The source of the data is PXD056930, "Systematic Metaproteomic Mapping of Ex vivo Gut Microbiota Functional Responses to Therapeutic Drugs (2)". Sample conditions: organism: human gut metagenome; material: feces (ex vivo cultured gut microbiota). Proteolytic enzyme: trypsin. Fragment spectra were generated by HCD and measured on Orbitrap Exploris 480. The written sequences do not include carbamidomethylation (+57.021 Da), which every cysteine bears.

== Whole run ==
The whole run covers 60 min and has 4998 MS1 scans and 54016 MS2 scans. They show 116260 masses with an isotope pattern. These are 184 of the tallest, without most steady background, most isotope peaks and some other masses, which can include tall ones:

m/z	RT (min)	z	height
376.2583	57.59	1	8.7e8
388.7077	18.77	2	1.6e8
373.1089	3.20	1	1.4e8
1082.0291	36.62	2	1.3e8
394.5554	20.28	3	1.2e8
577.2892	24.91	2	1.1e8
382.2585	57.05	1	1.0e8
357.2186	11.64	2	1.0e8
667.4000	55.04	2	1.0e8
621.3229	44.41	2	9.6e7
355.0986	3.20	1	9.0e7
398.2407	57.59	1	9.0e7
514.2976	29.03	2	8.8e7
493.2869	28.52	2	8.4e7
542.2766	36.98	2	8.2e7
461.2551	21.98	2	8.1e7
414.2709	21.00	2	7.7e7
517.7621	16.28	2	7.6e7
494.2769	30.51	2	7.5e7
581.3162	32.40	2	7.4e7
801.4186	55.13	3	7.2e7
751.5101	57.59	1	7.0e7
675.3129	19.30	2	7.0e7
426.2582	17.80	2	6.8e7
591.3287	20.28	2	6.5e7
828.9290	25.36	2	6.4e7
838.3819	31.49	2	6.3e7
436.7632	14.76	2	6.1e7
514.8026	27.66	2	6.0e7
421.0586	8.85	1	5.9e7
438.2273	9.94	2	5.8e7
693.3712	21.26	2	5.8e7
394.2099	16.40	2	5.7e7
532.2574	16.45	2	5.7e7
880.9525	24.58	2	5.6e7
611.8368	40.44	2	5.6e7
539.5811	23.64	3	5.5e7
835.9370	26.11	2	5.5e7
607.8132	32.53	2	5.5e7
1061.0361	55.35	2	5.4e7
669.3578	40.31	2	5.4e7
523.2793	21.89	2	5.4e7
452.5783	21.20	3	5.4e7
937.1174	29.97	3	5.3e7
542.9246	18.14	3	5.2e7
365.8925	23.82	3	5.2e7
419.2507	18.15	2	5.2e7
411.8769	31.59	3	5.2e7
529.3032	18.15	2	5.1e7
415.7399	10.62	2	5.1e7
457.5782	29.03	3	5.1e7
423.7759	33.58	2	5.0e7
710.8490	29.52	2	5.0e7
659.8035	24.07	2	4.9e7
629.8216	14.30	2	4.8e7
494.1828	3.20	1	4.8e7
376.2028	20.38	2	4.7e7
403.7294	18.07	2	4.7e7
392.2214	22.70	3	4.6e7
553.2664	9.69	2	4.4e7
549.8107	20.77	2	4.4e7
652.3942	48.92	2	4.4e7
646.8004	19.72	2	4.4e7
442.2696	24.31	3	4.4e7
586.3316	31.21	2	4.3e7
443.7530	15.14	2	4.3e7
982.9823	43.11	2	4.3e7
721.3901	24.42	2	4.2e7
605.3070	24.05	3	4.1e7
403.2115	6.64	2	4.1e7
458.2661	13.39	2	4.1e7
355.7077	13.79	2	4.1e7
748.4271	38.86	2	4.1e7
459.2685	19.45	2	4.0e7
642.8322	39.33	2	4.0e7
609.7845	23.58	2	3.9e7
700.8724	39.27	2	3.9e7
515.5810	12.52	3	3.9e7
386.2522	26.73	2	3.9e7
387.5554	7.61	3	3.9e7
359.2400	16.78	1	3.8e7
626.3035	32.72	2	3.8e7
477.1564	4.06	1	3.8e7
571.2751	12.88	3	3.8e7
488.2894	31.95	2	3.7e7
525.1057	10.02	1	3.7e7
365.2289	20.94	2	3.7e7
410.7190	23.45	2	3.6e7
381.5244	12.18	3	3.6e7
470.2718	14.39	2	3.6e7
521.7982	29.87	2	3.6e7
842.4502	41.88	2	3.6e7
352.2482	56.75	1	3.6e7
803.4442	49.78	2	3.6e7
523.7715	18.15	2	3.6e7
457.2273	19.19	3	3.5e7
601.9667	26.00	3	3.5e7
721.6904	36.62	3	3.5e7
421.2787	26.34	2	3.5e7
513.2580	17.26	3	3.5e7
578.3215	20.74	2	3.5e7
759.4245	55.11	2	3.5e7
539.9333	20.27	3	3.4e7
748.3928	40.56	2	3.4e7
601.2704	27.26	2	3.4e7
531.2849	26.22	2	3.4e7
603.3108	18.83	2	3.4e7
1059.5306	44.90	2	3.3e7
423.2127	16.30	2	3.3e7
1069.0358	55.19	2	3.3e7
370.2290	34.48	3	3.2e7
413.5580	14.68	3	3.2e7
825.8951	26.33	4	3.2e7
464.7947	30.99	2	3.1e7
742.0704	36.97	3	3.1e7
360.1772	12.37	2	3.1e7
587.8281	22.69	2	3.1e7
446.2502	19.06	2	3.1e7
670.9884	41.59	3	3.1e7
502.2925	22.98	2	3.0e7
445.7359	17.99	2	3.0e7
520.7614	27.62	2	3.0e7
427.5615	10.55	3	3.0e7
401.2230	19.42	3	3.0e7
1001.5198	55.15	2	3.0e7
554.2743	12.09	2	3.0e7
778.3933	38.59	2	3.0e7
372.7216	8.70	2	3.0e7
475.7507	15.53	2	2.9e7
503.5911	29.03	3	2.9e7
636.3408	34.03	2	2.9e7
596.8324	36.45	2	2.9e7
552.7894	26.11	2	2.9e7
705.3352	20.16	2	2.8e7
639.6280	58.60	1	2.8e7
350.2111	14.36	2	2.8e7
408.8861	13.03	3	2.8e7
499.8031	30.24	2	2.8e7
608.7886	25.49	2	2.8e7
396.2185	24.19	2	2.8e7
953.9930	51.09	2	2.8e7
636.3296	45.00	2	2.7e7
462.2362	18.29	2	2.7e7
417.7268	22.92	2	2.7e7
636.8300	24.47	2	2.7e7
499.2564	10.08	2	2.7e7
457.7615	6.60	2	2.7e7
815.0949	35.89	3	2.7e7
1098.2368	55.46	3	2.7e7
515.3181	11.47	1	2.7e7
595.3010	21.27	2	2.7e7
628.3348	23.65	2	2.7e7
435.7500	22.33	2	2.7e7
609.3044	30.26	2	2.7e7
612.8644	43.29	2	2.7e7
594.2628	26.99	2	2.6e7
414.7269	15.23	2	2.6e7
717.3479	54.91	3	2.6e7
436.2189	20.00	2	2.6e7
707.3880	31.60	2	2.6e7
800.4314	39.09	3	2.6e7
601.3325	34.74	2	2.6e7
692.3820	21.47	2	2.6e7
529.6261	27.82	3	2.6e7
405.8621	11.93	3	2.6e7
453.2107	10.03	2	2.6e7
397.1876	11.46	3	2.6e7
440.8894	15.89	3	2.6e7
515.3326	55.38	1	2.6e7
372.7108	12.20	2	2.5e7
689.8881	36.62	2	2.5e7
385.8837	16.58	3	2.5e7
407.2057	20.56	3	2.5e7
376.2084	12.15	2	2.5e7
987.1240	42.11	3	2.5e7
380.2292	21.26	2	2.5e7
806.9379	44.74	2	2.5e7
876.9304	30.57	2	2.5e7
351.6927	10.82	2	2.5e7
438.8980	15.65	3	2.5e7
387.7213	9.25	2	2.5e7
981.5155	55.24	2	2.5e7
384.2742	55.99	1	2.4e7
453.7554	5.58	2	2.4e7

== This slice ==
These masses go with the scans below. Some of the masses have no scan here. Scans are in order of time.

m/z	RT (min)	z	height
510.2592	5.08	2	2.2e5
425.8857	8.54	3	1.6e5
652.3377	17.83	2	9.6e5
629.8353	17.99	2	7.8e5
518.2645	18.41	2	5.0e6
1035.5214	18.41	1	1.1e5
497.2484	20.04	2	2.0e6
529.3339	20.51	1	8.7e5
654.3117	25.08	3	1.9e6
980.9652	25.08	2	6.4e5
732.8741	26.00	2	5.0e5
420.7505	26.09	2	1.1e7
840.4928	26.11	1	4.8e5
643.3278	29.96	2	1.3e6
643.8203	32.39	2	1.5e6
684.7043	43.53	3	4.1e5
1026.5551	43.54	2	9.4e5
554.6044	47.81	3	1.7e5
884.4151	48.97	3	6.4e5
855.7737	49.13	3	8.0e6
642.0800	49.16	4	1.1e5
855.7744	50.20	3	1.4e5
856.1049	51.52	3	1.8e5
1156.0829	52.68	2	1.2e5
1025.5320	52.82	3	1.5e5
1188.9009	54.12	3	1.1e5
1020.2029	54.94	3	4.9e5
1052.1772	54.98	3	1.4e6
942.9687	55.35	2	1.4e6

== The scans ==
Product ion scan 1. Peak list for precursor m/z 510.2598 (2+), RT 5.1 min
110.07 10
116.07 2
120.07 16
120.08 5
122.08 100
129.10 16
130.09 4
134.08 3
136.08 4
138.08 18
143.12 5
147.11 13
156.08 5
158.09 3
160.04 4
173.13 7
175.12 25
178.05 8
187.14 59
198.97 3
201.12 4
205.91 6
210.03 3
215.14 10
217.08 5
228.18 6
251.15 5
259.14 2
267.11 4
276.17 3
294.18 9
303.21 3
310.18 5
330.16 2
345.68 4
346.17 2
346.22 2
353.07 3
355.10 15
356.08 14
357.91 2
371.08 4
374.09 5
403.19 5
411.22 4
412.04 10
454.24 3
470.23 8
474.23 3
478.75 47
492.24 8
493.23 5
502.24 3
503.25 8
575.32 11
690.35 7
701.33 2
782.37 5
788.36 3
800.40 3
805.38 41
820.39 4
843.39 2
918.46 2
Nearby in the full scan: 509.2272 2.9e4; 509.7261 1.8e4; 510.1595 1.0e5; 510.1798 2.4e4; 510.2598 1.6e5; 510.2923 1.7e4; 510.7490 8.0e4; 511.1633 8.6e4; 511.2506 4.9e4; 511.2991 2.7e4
Peaks accounted for: {"y_1": 175.12, "y_2": 303.21, "y_5": 575.32, "y_6": 690.35, "y_6++": 345.68, "y_7": 805.38, "y_7++": 403.19, "y_8": 918.46, "b_2": 215.14, "b_3": 330.16, "y_1-NH3": 158.09, "y_7-NH3": 788.36, "a_2": 187.14}
ID: TLDDSANKR - 0.99

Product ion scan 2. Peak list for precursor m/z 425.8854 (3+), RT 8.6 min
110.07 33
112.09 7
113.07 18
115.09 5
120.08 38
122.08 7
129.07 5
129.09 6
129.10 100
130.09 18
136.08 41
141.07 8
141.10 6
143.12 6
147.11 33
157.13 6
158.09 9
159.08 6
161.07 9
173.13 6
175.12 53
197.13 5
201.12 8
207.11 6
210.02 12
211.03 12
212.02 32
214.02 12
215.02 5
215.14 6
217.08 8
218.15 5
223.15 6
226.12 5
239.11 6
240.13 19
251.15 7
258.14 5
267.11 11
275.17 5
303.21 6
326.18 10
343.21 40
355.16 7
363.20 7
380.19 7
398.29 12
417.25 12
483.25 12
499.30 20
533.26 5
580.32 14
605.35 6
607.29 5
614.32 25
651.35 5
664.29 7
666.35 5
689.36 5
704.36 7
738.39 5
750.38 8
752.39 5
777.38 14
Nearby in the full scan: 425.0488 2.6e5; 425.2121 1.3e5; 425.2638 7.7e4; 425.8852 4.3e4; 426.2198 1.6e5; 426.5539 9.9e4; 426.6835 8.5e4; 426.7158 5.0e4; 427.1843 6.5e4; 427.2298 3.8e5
Peaks accounted for: {"y_1": 175.12, "y_2": 303.21, "y_3": 417.25, "y_4": 580.32, "y_5": 651.35, "y_5++": 326.18, "y_6": 738.39, "b_2": 267.11, "b_3": 380.19, "b_4++": 226.12, "y_1-NH3": 158.09, "b_6-H2O": 607.29, "a_2": 239.11, "Imm-H": 110.07, "Imm-R-NH3": 112.09, "Imm-Y": 136.08}
ID: HELASSAYNKR - 0.99

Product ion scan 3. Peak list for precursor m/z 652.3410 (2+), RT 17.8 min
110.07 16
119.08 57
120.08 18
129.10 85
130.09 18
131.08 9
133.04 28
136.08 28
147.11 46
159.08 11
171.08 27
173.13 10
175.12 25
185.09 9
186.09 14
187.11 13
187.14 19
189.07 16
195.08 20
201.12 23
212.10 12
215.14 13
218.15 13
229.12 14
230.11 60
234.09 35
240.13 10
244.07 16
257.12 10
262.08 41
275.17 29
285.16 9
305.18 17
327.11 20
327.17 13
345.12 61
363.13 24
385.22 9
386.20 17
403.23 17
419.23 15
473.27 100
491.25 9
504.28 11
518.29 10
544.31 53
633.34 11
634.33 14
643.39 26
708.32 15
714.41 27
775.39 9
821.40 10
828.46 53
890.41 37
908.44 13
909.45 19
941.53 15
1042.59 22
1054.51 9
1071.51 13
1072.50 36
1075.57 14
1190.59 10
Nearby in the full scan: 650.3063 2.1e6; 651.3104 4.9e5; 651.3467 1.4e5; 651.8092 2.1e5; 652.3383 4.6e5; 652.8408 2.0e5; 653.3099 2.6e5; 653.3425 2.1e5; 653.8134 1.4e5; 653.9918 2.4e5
Peaks accounted for: {"y_1": 147.11, "y_4": 419.23, "y_5": 518.29, "y_11": 1075.57, "y_12": 1190.59, "b_2": 229.12, "y_1-H2O": 129.10, "y_1-NH3": 130.09, "y_7-H2O": 714.41, "a_2": 201.12}
ID: IDSGAQTIVGTNK - 0.90

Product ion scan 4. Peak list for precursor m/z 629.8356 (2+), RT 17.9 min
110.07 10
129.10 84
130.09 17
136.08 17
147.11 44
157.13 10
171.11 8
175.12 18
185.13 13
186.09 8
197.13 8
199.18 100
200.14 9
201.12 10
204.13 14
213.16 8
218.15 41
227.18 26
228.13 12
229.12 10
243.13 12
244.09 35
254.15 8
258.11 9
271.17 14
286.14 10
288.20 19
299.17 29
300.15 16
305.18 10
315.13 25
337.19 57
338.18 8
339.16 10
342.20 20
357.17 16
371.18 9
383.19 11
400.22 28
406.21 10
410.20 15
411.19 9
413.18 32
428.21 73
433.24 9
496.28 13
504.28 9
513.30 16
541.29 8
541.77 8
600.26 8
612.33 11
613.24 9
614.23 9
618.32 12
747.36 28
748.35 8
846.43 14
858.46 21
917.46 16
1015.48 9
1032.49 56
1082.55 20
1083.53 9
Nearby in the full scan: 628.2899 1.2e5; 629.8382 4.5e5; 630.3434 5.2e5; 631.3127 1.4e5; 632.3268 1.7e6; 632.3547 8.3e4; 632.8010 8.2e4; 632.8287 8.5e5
Peaks accounted for: {"y_1": 147.11, "y_3": 305.18, "y_4": 433.24, "y_5": 504.28, "y_6": 618.32, "y_7": 747.36, "y_8": 846.43, "y_9": 917.46, "y_10": 1032.49, "b_2": 227.18, "b_3": 342.20, "y_1-H2O": 129.10, "y_1-NH3": 130.09, "y_10-NH3": 1015.48, "a_2": 199.18, "internal-DAV": 286.14, "internal-IDA": 300.15, "internal-ENA": 315.13}
ID: IIDAVENAQASK - 0.98

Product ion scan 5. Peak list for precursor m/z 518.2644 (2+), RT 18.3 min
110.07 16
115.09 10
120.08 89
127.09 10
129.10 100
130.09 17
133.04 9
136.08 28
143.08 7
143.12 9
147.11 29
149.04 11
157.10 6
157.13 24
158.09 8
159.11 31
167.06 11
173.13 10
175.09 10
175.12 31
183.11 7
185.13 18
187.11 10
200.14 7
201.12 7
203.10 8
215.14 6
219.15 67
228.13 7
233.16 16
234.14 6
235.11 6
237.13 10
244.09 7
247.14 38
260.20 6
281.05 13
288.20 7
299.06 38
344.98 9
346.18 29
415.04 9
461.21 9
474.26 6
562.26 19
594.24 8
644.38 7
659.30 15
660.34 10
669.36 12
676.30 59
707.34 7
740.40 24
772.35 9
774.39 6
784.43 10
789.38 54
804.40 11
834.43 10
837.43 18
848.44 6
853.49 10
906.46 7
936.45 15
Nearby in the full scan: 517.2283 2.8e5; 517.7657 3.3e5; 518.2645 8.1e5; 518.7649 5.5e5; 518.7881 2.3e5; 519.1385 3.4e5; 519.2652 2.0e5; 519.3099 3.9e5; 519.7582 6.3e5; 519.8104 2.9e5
Peaks accounted for: {"y_1": 175.12, "y_3": 346.18, "y_4": 461.21, "y_5": 562.26, "y_6": 676.30, "y_7": 789.38, "y_8": 936.45, "b_2": 247.14, "y_1-NH3": 158.09, "y_7-NH3": 772.35, "a_2": 219.15, "Imm-F": 120.08}
ID: VFINTDGNR - 0.99

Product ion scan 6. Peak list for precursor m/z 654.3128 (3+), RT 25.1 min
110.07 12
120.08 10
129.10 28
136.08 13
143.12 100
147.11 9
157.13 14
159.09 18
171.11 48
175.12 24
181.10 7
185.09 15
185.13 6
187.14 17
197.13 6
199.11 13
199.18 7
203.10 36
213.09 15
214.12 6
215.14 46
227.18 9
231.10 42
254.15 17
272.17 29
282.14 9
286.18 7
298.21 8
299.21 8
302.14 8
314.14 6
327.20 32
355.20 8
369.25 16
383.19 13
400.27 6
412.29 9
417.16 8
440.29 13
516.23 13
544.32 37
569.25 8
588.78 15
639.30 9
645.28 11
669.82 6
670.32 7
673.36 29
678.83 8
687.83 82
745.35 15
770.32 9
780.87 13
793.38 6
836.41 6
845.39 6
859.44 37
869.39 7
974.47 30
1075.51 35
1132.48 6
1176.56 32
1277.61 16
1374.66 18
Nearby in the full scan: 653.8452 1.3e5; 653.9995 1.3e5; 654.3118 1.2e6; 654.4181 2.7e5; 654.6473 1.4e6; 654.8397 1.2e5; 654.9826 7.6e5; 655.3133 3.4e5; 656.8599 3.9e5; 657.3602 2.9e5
Peaks accounted for: {"y_1": 175.12, "y_2": 272.17, "y_3": 400.27, "y_5": 544.32, "y_6": 673.36, "y_7": 859.44, "y_8": 974.47, "y_9": 1075.51, "y_10": 1176.56, "y_10++": 588.78, "y_11": 1277.61, "y_11++": 639.30, "y_12": 1374.66, "y_12++": 687.83, "y_13++": 745.35, "y_14++": 780.87, "b_2": 171.11, "b_16++": 845.39, "y_12-H2O++": 678.83, "b_3-H2O": 254.15, "b_4-H2O": 383.19, "b_6-H2O": 569.25, "a_2": 143.12, "internal-PT-H2O": 181.10, "internal-DP-CO": 185.09, "internal-LT-CO": 187.14, "internal-LT-H2O": 197.13, "internal-PT": 199.11, "internal-TT": 203.10, "internal-DP": 213.09, "internal-LT": 215.14, "internal-TE": 231.10, "internal-TEA": 302.14, "internal-DPT": 314.14, "internal-TEAD": 417.16, "internal-PTTTD": 516.23, "Imm-W": 159.09}
ID: GLTEADPTTTDWEGSKPR - 0.99

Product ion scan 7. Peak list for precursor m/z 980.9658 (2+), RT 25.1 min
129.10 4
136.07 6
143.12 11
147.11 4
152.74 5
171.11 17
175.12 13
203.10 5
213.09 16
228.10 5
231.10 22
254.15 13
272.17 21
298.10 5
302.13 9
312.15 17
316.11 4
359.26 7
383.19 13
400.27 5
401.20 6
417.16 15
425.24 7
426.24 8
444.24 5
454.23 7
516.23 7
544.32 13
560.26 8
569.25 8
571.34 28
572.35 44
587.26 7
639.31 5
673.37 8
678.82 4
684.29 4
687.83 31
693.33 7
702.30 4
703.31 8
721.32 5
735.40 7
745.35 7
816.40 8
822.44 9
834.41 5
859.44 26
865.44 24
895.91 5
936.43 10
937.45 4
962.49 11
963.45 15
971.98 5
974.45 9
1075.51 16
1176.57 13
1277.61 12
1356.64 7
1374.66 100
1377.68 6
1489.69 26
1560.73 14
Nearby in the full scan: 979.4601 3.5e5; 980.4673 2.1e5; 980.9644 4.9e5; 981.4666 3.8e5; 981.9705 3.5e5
Same neutral mass as scan 6, at another charge and at about the same time. Shared peaks include scan 6's y_8, y_9, y_10, y_11, y_11++, y_12, y_12++ and y_13++.
Peaks accounted for: {"y_1": 175.12, "y_3": 400.27, "y_5": 544.32, "y_6": 673.37, "y_7": 859.44, "y_8": 974.45, "y_9": 1075.51, "y_10": 1176.57, "y_11": 1277.61, "y_11++": 639.31, "y_12": 1374.66, "y_12++": 687.83, "y_13": 1489.69, "y_13++": 745.35, "y_14": 1560.73, "y_16++": 895.91, "b_2": 171.11, "b_3": 272.17, "b_4": 401.20, "b_6": 587.26, "y_12-H2O": 1356.64, "y_12-H2O++": 678.82, "b_3-H2O": 254.15, "b_4-H2O": 383.19, "b_5-H2O": 454.23, "b_6-H2O": 569.25, "a_2": 143.12, "internal-TT": 203.10, "internal-DP": 213.09, "internal-TE": 231.10, "internal-EAD-H2O": 298.10, "internal-TEA": 302.13, "internal-EAD": 316.11, "internal-TEAD": 417.16, "internal-PTTTD": 516.23, "internal-PTTTDW": 702.30}
ID: GLTEADPTTTDWEGSKPR - 0.99

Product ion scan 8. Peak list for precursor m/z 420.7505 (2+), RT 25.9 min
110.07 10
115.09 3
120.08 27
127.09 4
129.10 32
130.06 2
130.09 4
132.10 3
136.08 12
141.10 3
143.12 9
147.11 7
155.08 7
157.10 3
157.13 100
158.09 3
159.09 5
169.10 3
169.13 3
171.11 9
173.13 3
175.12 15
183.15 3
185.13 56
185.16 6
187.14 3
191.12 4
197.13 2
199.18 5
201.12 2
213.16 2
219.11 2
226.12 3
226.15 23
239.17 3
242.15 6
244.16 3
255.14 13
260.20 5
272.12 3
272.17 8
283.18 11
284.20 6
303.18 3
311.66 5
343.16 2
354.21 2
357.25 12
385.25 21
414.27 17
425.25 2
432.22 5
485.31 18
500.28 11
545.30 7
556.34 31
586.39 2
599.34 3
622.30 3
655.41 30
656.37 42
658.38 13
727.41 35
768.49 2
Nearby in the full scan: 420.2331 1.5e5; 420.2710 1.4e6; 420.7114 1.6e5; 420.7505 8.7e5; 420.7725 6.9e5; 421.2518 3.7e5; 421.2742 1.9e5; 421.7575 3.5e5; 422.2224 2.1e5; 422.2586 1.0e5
Peaks accounted for: {"y_1": 175.12, "y_2": 272.17, "y_3": 385.25, "y_4": 500.28, "y_5": 599.34, "y_6": 656.37, "y_7": 727.41, "b_2": 185.13, "b_3": 242.15, "y_1-NH3": 158.09, "y_2-NH3": 255.14, "a_2": 157.13, "internal-GVD": 272.12, "internal-AGVD": 343.16}
ID: IAGVDLPR - 0.98
Apparently also in the isolation window: ALVAAGPKL [z=2] - y_1 132.10, y_2 260.20, b_3 284.20, y_3 357.25, y_4 414.27, y_5 485.31, y_6 556.34, y_7 655.41, y_8 768.49

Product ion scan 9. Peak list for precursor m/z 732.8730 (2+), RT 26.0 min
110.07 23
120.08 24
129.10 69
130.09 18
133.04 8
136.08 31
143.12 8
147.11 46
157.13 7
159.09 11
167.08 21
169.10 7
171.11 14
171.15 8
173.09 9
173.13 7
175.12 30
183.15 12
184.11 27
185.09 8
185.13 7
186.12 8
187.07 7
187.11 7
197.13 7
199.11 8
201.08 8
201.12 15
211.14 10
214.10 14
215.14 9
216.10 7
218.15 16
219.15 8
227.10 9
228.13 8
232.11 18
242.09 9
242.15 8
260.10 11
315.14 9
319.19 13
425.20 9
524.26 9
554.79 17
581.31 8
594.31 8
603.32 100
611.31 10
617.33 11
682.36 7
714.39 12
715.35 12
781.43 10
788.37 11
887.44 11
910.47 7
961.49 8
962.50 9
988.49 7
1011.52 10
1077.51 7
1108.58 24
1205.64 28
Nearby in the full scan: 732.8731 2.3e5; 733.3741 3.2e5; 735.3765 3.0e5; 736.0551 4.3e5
Peaks accounted for: {"y_1": 147.11, "y_2": 218.15, "y_3": 319.19, "y_6": 682.36, "y_7": 781.43, "y_8": 910.47, "y_9": 1011.52, "y_10": 1108.58, "y_10++": 554.79, "y_11": 1205.64, "y_11++": 603.32, "b_2": 260.10, "y_1-H2O": 129.10, "y_1-NH3": 130.09, "y_2-NH3": 201.12, "y_11-H2O++": 594.31, "b_2-H2O": 242.09, "a_2": 232.11, "internal-PPTE": 425.20, "internal-PPTEV": 524.26, "Imm-Y": 136.08}
ID: QMPPTEVTYVTAK - 0.98

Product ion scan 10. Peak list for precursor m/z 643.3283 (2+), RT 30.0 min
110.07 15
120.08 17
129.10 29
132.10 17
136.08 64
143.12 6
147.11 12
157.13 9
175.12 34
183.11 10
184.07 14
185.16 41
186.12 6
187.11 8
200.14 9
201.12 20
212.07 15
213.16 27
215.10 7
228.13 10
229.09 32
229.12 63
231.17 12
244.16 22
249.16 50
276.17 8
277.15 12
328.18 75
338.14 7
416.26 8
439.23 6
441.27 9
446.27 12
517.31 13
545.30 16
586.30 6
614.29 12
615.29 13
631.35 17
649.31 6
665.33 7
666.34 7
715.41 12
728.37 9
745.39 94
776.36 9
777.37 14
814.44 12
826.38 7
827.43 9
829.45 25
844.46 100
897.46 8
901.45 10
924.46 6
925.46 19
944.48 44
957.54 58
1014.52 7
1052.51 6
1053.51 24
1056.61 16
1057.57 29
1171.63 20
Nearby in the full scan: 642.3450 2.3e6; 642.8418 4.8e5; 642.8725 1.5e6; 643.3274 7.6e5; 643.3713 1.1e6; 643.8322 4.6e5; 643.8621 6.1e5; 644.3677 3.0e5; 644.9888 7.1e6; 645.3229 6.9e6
Peaks accounted for: {"y_1": 175.12, "y_3": 416.26, "y_4": 545.30, "y_6": 715.41, "y_7": 829.45, "y_8": 944.48, "y_9": 1057.57, "b_2": 229.09, "b_2-NH3": 212.07}
ID: NNLDNAVEQLR - 0.99

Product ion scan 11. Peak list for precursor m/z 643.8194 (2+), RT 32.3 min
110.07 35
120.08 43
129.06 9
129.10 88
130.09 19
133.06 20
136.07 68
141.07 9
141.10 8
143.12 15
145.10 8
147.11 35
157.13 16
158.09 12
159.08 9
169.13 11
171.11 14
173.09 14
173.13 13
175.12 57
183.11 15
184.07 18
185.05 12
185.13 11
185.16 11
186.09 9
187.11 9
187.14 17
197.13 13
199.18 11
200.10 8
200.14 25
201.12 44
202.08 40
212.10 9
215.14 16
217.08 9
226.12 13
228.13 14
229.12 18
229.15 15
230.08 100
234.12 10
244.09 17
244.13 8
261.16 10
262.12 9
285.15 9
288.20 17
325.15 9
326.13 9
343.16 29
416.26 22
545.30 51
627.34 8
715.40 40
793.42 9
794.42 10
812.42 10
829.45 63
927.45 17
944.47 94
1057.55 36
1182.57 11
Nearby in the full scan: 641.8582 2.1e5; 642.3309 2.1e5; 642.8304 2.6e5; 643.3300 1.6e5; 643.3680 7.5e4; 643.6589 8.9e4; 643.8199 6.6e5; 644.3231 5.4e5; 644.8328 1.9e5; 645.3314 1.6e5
Relative to scan 10, the neutral mass is about 0.98 Da heavier. Shared peaks include scan 10's y_1, y_3, y_4, y_6, y_7, y_8 and y_9. Moved by the same mass: that scan's b_2 to 230.08.
Peaks accounted for: {"y_1": 175.12, "y_2": 288.20, "y_3": 416.26, "y_4": 545.30, "y_6": 715.40, "y_7": 829.45, "y_8": 944.47, "y_9": 1057.55, "b_2": 230.08, "b_3": 343.16, "y_1-NH3": 158.09, "y_5-NH3": 627.34, "y_7-NH3": 812.42, "y_8-NH3": 927.45, "b_3-H2O": 325.15, "b_3-NH3": 326.13, "a_2": 202.08, "internal-AV-CO": 143.12, "internal-AV": 171.11, "internal-NA": 186.09, "internal-N(+0.98)L-CO": 201.12, "internal-N(+0.98)L": 229.12, "internal-NAV": 285.15}
ID: NN(+0.98)LDNAVEQLR - 0.65; alternatively N(+0.98)NLDNAVEQLR - 0.35

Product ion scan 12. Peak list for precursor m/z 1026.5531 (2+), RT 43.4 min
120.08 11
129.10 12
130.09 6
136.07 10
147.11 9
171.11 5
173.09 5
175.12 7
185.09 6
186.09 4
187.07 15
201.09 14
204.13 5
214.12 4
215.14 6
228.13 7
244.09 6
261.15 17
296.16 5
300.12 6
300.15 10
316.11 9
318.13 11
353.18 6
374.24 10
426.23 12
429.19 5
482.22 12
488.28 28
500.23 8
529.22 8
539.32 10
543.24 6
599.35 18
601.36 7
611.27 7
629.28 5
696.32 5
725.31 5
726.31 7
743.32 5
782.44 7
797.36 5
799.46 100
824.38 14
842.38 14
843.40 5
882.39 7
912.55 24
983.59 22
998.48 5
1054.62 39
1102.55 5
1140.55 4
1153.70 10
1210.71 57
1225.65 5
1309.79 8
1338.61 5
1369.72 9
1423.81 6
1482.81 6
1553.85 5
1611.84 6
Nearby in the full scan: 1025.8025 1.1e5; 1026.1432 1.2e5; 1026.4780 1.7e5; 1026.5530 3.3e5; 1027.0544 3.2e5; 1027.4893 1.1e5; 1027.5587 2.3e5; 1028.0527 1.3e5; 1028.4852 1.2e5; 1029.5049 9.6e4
Peaks accounted for: {"y_1": 147.11, "y_2": 204.13, "y_3": 261.15, "y_4": 374.24, "y_5": 488.28, "y_6": 601.36, "y_8": 799.46, "y_9": 912.55, "y_10": 983.59, "y_11": 1054.62, "y_12": 1153.70, "y_13": 1210.71, "y_14": 1309.79, "y_15": 1423.81, "b_2": 201.09, "b_5": 500.23, "b_6": 629.28, "b_7": 743.32, "b_8": 842.38, "b_10": 998.48, "b_12": 1140.55, "y_1-H2O": 129.10, "y_1-NH3": 130.09, "y_8-NH3": 782.44, "b_3-H2O": 296.16, "b_4-H2O": 353.18, "b_5-H2O": 482.22, "b_6-H2O": 611.27, "b_7-H2O": 725.31, "b_8-H2O": 824.38, "b_9-NH3": 882.39, "a_2": 173.09, "internal-LG": 171.11, "internal-GE": 187.07, "internal-NV": 214.12, "internal-TI": 215.14, "internal-IN": 228.13, "internal-EN": 244.09, "internal-LGE": 300.15, "internal-GEE": 316.11, "internal-PTIN": 426.23, "internal-LGEE": 429.19, "internal-PTINI": 539.32}
ID: EALGEENVGVAALPTINIGGK - 0.99

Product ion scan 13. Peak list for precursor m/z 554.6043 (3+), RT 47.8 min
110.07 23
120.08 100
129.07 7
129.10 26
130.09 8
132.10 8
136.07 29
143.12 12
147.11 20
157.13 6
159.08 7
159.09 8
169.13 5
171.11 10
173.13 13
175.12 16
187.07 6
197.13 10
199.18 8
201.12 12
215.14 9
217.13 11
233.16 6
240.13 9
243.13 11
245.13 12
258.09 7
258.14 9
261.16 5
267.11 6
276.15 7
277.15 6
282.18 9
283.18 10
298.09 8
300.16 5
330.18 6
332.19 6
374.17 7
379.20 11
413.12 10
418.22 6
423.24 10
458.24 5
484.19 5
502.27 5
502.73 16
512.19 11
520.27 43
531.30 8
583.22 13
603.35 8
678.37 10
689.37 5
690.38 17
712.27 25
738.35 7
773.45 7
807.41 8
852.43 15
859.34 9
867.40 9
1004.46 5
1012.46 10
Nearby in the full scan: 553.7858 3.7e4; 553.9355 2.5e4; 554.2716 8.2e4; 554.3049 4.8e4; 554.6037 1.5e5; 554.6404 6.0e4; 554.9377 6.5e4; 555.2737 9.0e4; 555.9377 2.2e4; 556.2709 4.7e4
Peaks accounted for: {"y_1": 147.11, "y_2": 276.15, "y_4": 520.27, "y_6": 690.38, "b_2": 298.09, "b_3": 413.12, "b_4": 512.19, "b_5": 583.22, "b_6": 712.27, "b_7": 859.34, "y_1-H2O": 129.10, "y_1-NH3": 130.09, "y_2-H2O": 258.14, "a_4": 484.19, "internal-VA-CO": 143.12, "internal-VA": 171.11, "internal-PF-CO": 217.13, "internal-FL-CO": 233.16, "internal-PF": 245.13, "internal-FL": 261.16, "internal-PFE": 374.17, "Imm-H": 110.07, "Imm-F": 120.08}
ID: CHDVAEFLGIPFEK - 0.99

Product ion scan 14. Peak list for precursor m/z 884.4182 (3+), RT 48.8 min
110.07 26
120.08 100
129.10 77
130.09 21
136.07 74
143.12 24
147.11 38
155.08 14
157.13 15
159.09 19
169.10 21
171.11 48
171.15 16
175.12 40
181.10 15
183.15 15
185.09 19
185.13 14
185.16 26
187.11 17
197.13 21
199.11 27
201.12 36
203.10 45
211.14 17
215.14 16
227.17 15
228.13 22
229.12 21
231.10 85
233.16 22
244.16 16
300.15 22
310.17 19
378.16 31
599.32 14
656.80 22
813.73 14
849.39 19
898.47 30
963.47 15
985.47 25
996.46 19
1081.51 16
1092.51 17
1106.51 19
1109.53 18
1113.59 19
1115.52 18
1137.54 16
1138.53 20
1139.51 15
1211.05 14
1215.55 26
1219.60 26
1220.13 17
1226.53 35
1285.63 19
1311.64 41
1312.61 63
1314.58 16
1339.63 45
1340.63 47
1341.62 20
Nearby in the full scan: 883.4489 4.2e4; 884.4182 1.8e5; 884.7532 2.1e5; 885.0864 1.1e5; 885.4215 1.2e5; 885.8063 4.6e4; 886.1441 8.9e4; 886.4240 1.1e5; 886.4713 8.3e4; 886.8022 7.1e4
Peaks accounted for: {"y_1": 147.11, "y_2": 310.17, "y_5": 599.32, "y_8": 985.47, "y_10": 1215.55, "y_11": 1312.61, "y_11++": 656.80, "y_19++": 1137.54, "y_20++": 1211.05, "b_2": 231.10, "b_3": 378.16, "b_10": 1226.53, "b_11": 1339.63, "y_1-H2O": 129.10, "y_1-NH3": 130.09, "a_2": 203.10, "a_11": 1311.64, "internal-DAL": 300.15, "Imm-F": 120.08, "Imm-Y": 136.07, "b_11 isotope": 1340.63}
ID: TEFLFMDRDALPTEEEQFAAYK - 0.90

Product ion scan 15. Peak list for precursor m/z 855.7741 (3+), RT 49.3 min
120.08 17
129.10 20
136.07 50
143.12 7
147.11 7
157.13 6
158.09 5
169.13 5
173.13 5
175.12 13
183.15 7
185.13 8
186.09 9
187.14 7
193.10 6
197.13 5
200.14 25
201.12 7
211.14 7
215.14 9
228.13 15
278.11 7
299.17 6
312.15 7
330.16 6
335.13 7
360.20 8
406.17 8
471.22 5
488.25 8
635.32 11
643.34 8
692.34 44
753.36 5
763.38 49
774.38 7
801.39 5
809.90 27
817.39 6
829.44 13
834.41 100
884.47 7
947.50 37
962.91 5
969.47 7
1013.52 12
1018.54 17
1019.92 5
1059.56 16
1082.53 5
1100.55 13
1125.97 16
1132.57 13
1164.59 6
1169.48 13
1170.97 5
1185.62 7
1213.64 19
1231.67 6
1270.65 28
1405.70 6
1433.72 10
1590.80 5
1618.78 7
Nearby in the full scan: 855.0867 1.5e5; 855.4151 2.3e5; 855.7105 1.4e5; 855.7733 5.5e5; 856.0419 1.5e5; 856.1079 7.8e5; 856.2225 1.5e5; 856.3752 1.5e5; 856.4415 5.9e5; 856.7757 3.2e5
Peaks accounted for: {"y_1": 175.12, "y_3": 360.20, "y_4": 488.25, "y_5": 635.32, "y_6": 692.34, "y_7": 763.38, "y_8": 834.41, "y_9": 947.50, "y_10": 1018.54, "y_11": 1132.57, "b_2": 185.13, "b_8": 884.47, "b_9": 1013.52, "b_10": 1100.55, "b_11": 1213.64, "b_12": 1270.65, "b_13": 1433.72, "b_14++": 774.38, "b_15": 1618.78, "b_15++": 809.90, "y_1-NH3": 158.09, "y_4-NH3": 471.22, "y_8-NH3": 817.39, "b_10-H2O": 1082.53, "b_15-NH3++": 801.39, "a_2": 157.13, "a_15": 1590.80, "internal-IS-CO": 173.13, "internal-NA": 186.09, "internal-IS": 201.12, "internal-YN": 278.11, "internal-NAI": 299.17, "internal-ESL-H2O": 312.15, "internal-ESL": 330.16, "internal-GYN": 335.13, "internal-GYNA": 406.17, "Imm-F": 120.08, "Imm-Y": 136.07}
ID: LADISRVEESLGYNAIAAGFQGQR - 0.99

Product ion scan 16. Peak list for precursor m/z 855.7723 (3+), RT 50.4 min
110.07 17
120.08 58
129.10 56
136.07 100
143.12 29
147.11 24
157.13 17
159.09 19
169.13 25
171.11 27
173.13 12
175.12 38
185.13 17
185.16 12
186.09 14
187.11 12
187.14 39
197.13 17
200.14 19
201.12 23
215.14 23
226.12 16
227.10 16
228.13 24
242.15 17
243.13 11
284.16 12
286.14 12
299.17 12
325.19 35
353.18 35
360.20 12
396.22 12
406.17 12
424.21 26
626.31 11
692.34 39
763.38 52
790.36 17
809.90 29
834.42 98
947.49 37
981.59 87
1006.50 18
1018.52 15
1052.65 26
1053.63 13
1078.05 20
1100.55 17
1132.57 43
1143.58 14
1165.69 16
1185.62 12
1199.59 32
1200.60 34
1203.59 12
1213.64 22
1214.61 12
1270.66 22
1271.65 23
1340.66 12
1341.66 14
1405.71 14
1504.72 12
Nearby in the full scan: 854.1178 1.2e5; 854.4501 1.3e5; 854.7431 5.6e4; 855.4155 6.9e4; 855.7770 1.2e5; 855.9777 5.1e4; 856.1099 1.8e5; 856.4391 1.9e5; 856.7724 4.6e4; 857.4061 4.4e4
The same precursor as scan 15. The peaks in common include scan 15's b_15++, y_1, y_3, y_6, y_7, y_8, y_9 and y_11.
Peaks accounted for: {"y_1": 175.12, "y_3": 360.20, "y_6": 692.34, "y_7": 763.38, "y_8": 834.42, "y_9": 947.49, "y_11": 1132.57, "b_2": 185.13, "b_10": 1100.55, "b_11": 1213.64, "b_12": 1270.66, "b_15++": 809.90, "a_2": 157.13, "internal-NAI": 299.17, "internal-GYNA": 406.17, "Imm-F": 120.08, "Imm-Y": 136.07, "b_12 isotope": 1271.65}
ID: LADISRVEESLGYNAIAAGFQGQR - 0.90

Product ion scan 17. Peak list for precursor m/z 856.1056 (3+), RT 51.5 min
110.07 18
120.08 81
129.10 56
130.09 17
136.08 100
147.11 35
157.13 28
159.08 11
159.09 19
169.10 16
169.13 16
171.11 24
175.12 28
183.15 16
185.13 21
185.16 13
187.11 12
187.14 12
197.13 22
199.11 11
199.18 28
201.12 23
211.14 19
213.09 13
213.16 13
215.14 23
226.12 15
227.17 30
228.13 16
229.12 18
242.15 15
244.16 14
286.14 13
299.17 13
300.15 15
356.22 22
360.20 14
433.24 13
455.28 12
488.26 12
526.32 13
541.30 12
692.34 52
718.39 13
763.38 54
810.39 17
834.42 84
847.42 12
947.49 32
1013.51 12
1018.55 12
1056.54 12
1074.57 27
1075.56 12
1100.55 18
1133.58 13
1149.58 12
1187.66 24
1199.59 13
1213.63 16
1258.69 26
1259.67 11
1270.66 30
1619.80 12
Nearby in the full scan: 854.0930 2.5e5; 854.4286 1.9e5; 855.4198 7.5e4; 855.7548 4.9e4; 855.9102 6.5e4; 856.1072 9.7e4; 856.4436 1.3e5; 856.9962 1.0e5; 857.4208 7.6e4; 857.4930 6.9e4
Against scan 15, this peptide measures about 0.99 Da heavier. The peaks in common include scan 15's y_1, y_3, y_4, y_6, y_7, y_8, y_9 and y_10. Shifted by that mass, divided by the ion's charge: that scan's b_15 to 1619.80, b_15++ to 810.39, y_11 to 1133.58.
Peaks accounted for: {"y_1": 175.12, "y_3": 360.20, "y_4": 488.26, "y_6": 692.34, "y_7": 763.38, "y_8": 834.42, "y_9": 947.49, "y_10": 1018.55, "y_11": 1133.58, "b_2": 185.13, "b_3": 300.15, "b_9": 1013.51, "b_10": 1100.55, "b_11": 1213.63, "b_12": 1270.66, "b_15": 1619.80, "b_15++": 810.39, "a_2": 157.13, "internal-LG": 171.11, "internal-IS": 201.12, "internal-DI": 229.12, "Imm-F": 120.08, "Imm-Y": 136.08}
ID: LADISRVEESLGYN(+0.98)AIAAGFQGQR - 0.55; alternatively LADISRVEESLGYNAIAAGFQGQR via the M+1 peak - 0.45

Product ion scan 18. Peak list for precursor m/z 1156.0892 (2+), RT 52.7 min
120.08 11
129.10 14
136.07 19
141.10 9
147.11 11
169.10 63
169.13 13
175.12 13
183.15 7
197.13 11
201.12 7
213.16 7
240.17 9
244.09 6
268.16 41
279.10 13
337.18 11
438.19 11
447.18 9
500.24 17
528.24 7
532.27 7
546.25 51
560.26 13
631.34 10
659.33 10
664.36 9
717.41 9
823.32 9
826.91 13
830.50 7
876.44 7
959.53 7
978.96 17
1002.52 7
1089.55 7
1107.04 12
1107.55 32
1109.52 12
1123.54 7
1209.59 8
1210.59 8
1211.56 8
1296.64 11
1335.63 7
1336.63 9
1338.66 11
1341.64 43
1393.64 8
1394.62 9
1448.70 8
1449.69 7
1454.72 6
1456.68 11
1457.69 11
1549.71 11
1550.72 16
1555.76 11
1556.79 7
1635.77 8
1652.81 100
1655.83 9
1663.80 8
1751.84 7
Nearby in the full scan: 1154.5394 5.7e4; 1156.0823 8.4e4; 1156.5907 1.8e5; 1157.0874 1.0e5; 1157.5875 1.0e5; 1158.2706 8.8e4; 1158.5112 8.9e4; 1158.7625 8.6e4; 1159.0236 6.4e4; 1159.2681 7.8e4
Peaks accounted for: {"y_1": 147.11, "y_6": 717.41, "y_8": 959.53, "y_12": 1456.68, "y_13": 1555.76, "y_14": 1652.81, "y_14++": 826.91, "y_15++": 876.44, "b_2": 279.10, "b_5": 560.26, "b_6": 659.33, "y_1-H2O": 129.10, "y_14-NH3": 1635.77, "a_5": 532.27, "a_6": 631.34, "internal-PAV": 268.16, "Imm-Y": 136.07, "y_12 isotope": 1457.69}
ID: YDIPAVPVCSSYELTENLLK - 0.90

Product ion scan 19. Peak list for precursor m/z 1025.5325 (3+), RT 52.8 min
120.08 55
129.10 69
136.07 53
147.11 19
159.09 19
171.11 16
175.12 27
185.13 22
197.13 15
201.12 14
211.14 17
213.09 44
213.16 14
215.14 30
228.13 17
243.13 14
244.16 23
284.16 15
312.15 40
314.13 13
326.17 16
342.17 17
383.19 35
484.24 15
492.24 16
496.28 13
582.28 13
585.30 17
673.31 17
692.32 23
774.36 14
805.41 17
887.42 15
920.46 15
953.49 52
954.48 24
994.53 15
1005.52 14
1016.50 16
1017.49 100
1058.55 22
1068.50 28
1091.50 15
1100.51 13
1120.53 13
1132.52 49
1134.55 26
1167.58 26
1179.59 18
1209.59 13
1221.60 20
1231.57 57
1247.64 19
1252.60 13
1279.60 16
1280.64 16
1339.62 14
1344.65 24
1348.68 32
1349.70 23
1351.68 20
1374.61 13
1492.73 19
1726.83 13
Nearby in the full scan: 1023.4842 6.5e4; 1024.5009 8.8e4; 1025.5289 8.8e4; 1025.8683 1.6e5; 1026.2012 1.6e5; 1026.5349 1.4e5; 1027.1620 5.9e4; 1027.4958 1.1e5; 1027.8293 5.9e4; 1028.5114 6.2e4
Peaks accounted for: {"y_1": 147.11, "y_2": 244.16, "y_4": 492.24, "y_6": 692.32, "y_7": 805.41, "y_9": 1017.49, "y_10": 1132.52, "y_11": 1231.57, "y_12": 1344.65, "y_16": 1726.83, "b_2": 171.11, "y_1-H2O": 129.10, "y_9-CH4SO": 953.49, "y_11-CH4SO": 1167.58, "internal-PDV": 312.15, "internal-TPD": 314.13, "internal-PDL": 326.17, "internal-PDVA": 383.19, "internal-PDVAI": 496.28, "internal-PIADFE": 673.31, "Imm-F": 120.08, "Imm-Y": 136.07}
ID: GIKYPIADFEITPDVAIVDPDLAETM(+15.99)PK - 0.90

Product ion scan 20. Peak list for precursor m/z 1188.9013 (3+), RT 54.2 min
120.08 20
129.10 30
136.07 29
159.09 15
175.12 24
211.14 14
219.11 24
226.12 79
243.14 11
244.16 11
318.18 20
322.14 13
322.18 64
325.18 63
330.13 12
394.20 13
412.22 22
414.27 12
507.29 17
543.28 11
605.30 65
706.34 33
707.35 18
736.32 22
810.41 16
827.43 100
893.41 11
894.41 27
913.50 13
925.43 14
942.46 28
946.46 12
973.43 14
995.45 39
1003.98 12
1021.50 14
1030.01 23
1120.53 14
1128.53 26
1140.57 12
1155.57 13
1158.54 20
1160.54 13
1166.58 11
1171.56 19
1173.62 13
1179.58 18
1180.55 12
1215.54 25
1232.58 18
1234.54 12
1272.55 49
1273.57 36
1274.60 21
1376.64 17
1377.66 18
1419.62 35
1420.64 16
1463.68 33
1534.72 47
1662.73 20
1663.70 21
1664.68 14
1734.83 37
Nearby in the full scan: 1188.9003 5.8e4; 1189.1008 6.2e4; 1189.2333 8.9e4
Peaks accounted for: {"y_1": 175.12, "y_2": 322.18, "y_3++": 219.11, "y_5": 605.30, "y_6": 706.34, "y_8": 894.41, "y_9": 995.45, "y_10": 1158.54, "y_11": 1215.54, "y_12": 1272.55, "y_13": 1419.62, "y_15": 1662.73, "b_3": 322.14, "b_7": 736.32, "b_9": 946.46, "Imm-F": 120.08, "Imm-Y": 136.07}
ID: YASANQTPLLIEATSNQVDQFGGYTGMTPADFR via the M+1 peak - 0.85

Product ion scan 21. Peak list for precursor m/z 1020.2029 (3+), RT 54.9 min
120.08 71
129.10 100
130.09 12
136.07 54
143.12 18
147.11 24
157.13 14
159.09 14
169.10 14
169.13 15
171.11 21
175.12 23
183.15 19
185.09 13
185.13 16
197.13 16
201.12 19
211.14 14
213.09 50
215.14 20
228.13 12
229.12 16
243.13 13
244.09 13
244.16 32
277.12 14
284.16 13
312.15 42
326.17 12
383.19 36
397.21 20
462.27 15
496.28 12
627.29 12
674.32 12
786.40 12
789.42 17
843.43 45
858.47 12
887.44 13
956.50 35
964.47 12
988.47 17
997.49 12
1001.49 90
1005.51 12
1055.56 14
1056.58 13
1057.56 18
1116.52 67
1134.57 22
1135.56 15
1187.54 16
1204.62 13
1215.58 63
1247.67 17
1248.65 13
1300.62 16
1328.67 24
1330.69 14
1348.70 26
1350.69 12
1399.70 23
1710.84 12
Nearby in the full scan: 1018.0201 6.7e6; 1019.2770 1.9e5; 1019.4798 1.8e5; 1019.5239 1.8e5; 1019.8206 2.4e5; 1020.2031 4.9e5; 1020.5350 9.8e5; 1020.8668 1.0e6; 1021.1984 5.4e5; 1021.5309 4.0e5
Relative to scan 19, this peptide measures about 15.99 Da lighter. The peaks in common include scan 19's b_2, y_1 and y_2. Shifted by that mass: that scan's y_7 to 789.42, y_9 to 1001.49, y_10 to 1116.52, y_11 to 1215.58, y_12 to 1328.67.
Peaks accounted for: {"y_1": 147.11, "y_2": 244.16, "y_7": 789.42, "y_9": 1001.49, "y_10": 1116.52, "y_11": 1215.58, "y_12": 1328.67, "y_13": 1399.70, "y_16": 1710.84, "b_2": 171.11, "b_4": 462.27, "b_8": 858.47, "b_10": 1134.57, "b_11": 1247.67, "b_12": 1348.70, "b_21++": 1135.56, "y_1-H2O": 129.10, "y_1-NH3": 130.09, "b_12-H2O": 1330.69, "a_2": 143.12, "internal-IA-CO": 157.13, "internal-PI-CO": 183.15, "internal-PD-CO": 185.09, "internal-IA": 185.13, "internal-IT-H2O": 197.13, "internal-DL-CO": 201.12, "internal-PI": 211.14, "internal-PD": 213.09, "internal-IT": 215.14, "internal-DL": 229.12, "internal-EI": 243.13, "internal-FE": 277.12, "internal-PDV": 312.15, "internal-PDL": 326.17, "internal-PDVA": 383.19, "internal-PIAD": 397.21, "Imm-F": 120.08, "Imm-Y": 136.07}
ID: GIKYPIADFEITPDVAIVDPDLAETMPK - 0.90

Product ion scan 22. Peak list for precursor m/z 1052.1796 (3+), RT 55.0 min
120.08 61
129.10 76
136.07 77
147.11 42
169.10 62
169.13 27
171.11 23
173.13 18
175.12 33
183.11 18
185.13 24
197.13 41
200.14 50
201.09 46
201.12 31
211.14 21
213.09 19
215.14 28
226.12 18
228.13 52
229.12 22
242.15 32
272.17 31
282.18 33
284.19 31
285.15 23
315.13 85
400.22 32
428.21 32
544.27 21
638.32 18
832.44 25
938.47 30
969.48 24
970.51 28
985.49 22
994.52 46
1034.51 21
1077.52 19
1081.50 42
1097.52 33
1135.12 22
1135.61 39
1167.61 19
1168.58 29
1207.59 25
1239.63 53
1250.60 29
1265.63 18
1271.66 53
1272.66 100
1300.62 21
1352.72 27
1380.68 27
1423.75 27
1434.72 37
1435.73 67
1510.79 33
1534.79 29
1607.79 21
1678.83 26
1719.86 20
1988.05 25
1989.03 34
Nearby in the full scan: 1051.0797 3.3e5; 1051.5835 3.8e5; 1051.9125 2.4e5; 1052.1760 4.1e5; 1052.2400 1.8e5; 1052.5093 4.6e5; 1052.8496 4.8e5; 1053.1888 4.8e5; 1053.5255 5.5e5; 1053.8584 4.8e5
Peaks accounted for: {"y_1": 147.11, "y_8": 832.44, "y_9": 969.48, "y_11": 1168.58, "y_12": 1239.63, "y_13": 1352.72, "y_14": 1423.75, "y_15": 1510.79, "y_24++": 1250.60, "y_28+++": 985.49, "b_2": 201.09, "b_3": 315.13, "b_4": 428.21, "y_1-H2O": 129.10, "b_6-NH3": 638.32, "a_4": 400.22}
ID: AENIQVSMEDVDAELSAIAAQHGATLDEVK - 0.90

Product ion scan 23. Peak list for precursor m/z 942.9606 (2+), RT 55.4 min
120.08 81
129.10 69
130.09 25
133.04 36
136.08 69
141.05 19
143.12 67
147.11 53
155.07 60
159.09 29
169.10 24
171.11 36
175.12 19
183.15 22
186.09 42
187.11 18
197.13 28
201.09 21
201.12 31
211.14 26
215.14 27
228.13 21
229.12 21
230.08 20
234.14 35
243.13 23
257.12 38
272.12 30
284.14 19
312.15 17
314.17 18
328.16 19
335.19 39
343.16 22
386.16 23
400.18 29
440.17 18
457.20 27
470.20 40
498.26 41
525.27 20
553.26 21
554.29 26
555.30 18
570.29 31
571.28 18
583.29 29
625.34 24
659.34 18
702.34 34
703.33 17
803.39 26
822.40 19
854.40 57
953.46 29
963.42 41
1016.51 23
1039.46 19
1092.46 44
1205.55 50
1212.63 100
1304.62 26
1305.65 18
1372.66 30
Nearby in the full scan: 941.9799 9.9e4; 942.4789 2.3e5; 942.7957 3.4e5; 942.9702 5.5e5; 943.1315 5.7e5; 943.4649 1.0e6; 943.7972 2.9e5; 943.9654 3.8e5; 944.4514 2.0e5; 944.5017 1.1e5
Peaks accounted for: {"y_1": 147.11, "y_5": 625.34, "y_8": 1016.51, "y_10": 1212.63, "y_11": 1372.66, "b_2": 171.11, "y_1-H2O": 129.10, "y_1-NH3": 130.09, "a_2": 143.12, "internal-PVD": 312.15, "internal-IND": 343.16, "internal-PVDYLA": 659.34, "Imm-C(cam)": 133.04, "Imm-Y": 136.08}
ID: GINDLCPVDYLAYMLK - 0.90

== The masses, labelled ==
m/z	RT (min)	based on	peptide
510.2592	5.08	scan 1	TLDDSANKR
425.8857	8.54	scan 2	HELASSAYNKR
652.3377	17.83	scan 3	IDSGAQTIVGTNK
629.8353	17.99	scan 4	IIDAVENAQASK
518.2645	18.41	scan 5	VFINTDGNR
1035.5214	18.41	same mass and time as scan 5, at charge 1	VFINTDGNR
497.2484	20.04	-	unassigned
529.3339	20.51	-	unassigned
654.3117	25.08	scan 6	GLTEADPTTTDWEGSKPR
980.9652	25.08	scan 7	GLTEADPTTTDWEGSKPR
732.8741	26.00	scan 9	QMPPTEVTYVTAK
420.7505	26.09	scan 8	IAGVDLPR
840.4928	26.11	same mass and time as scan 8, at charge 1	IAGVDLPR
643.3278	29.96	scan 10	NNLDNAVEQLR
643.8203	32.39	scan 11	NN(+0.98)LDNAVEQLR (site uncertain)
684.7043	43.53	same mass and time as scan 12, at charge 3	EALGEENVGVAALPTINIGGK
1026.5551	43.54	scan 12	EALGEENVGVAALPTINIGGK
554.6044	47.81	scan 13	CHDVAEFLGIPFEK
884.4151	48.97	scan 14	TEFLFMDRDALPTEEEQFAAYK
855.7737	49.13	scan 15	LADISRVEESLGYNAIAAGFQGQR
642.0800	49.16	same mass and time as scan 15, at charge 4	LADISRVEESLGYNAIAAGFQGQR
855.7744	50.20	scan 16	LADISRVEESLGYNAIAAGFQGQR
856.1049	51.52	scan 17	LADISRVEESLGYN(+0.98)AIAAGFQGQR (uncertain)
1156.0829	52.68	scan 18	YDIPAVPVCSSYELTENLLK
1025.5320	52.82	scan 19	GIKYPIADFEITPDVAIVDPDLAETM(+15.99)PK
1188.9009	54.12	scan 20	YASANQTPLLIEATSNQVDQFGGYTGMTPADFR via the M+1 peak
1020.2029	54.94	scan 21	GIKYPIADFEITPDVAIVDPDLAETMPK
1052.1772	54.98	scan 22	AENIQVSMEDVDAELSAIAAQHGATLDEVK
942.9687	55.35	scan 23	GINDLCPVDYLAYMLK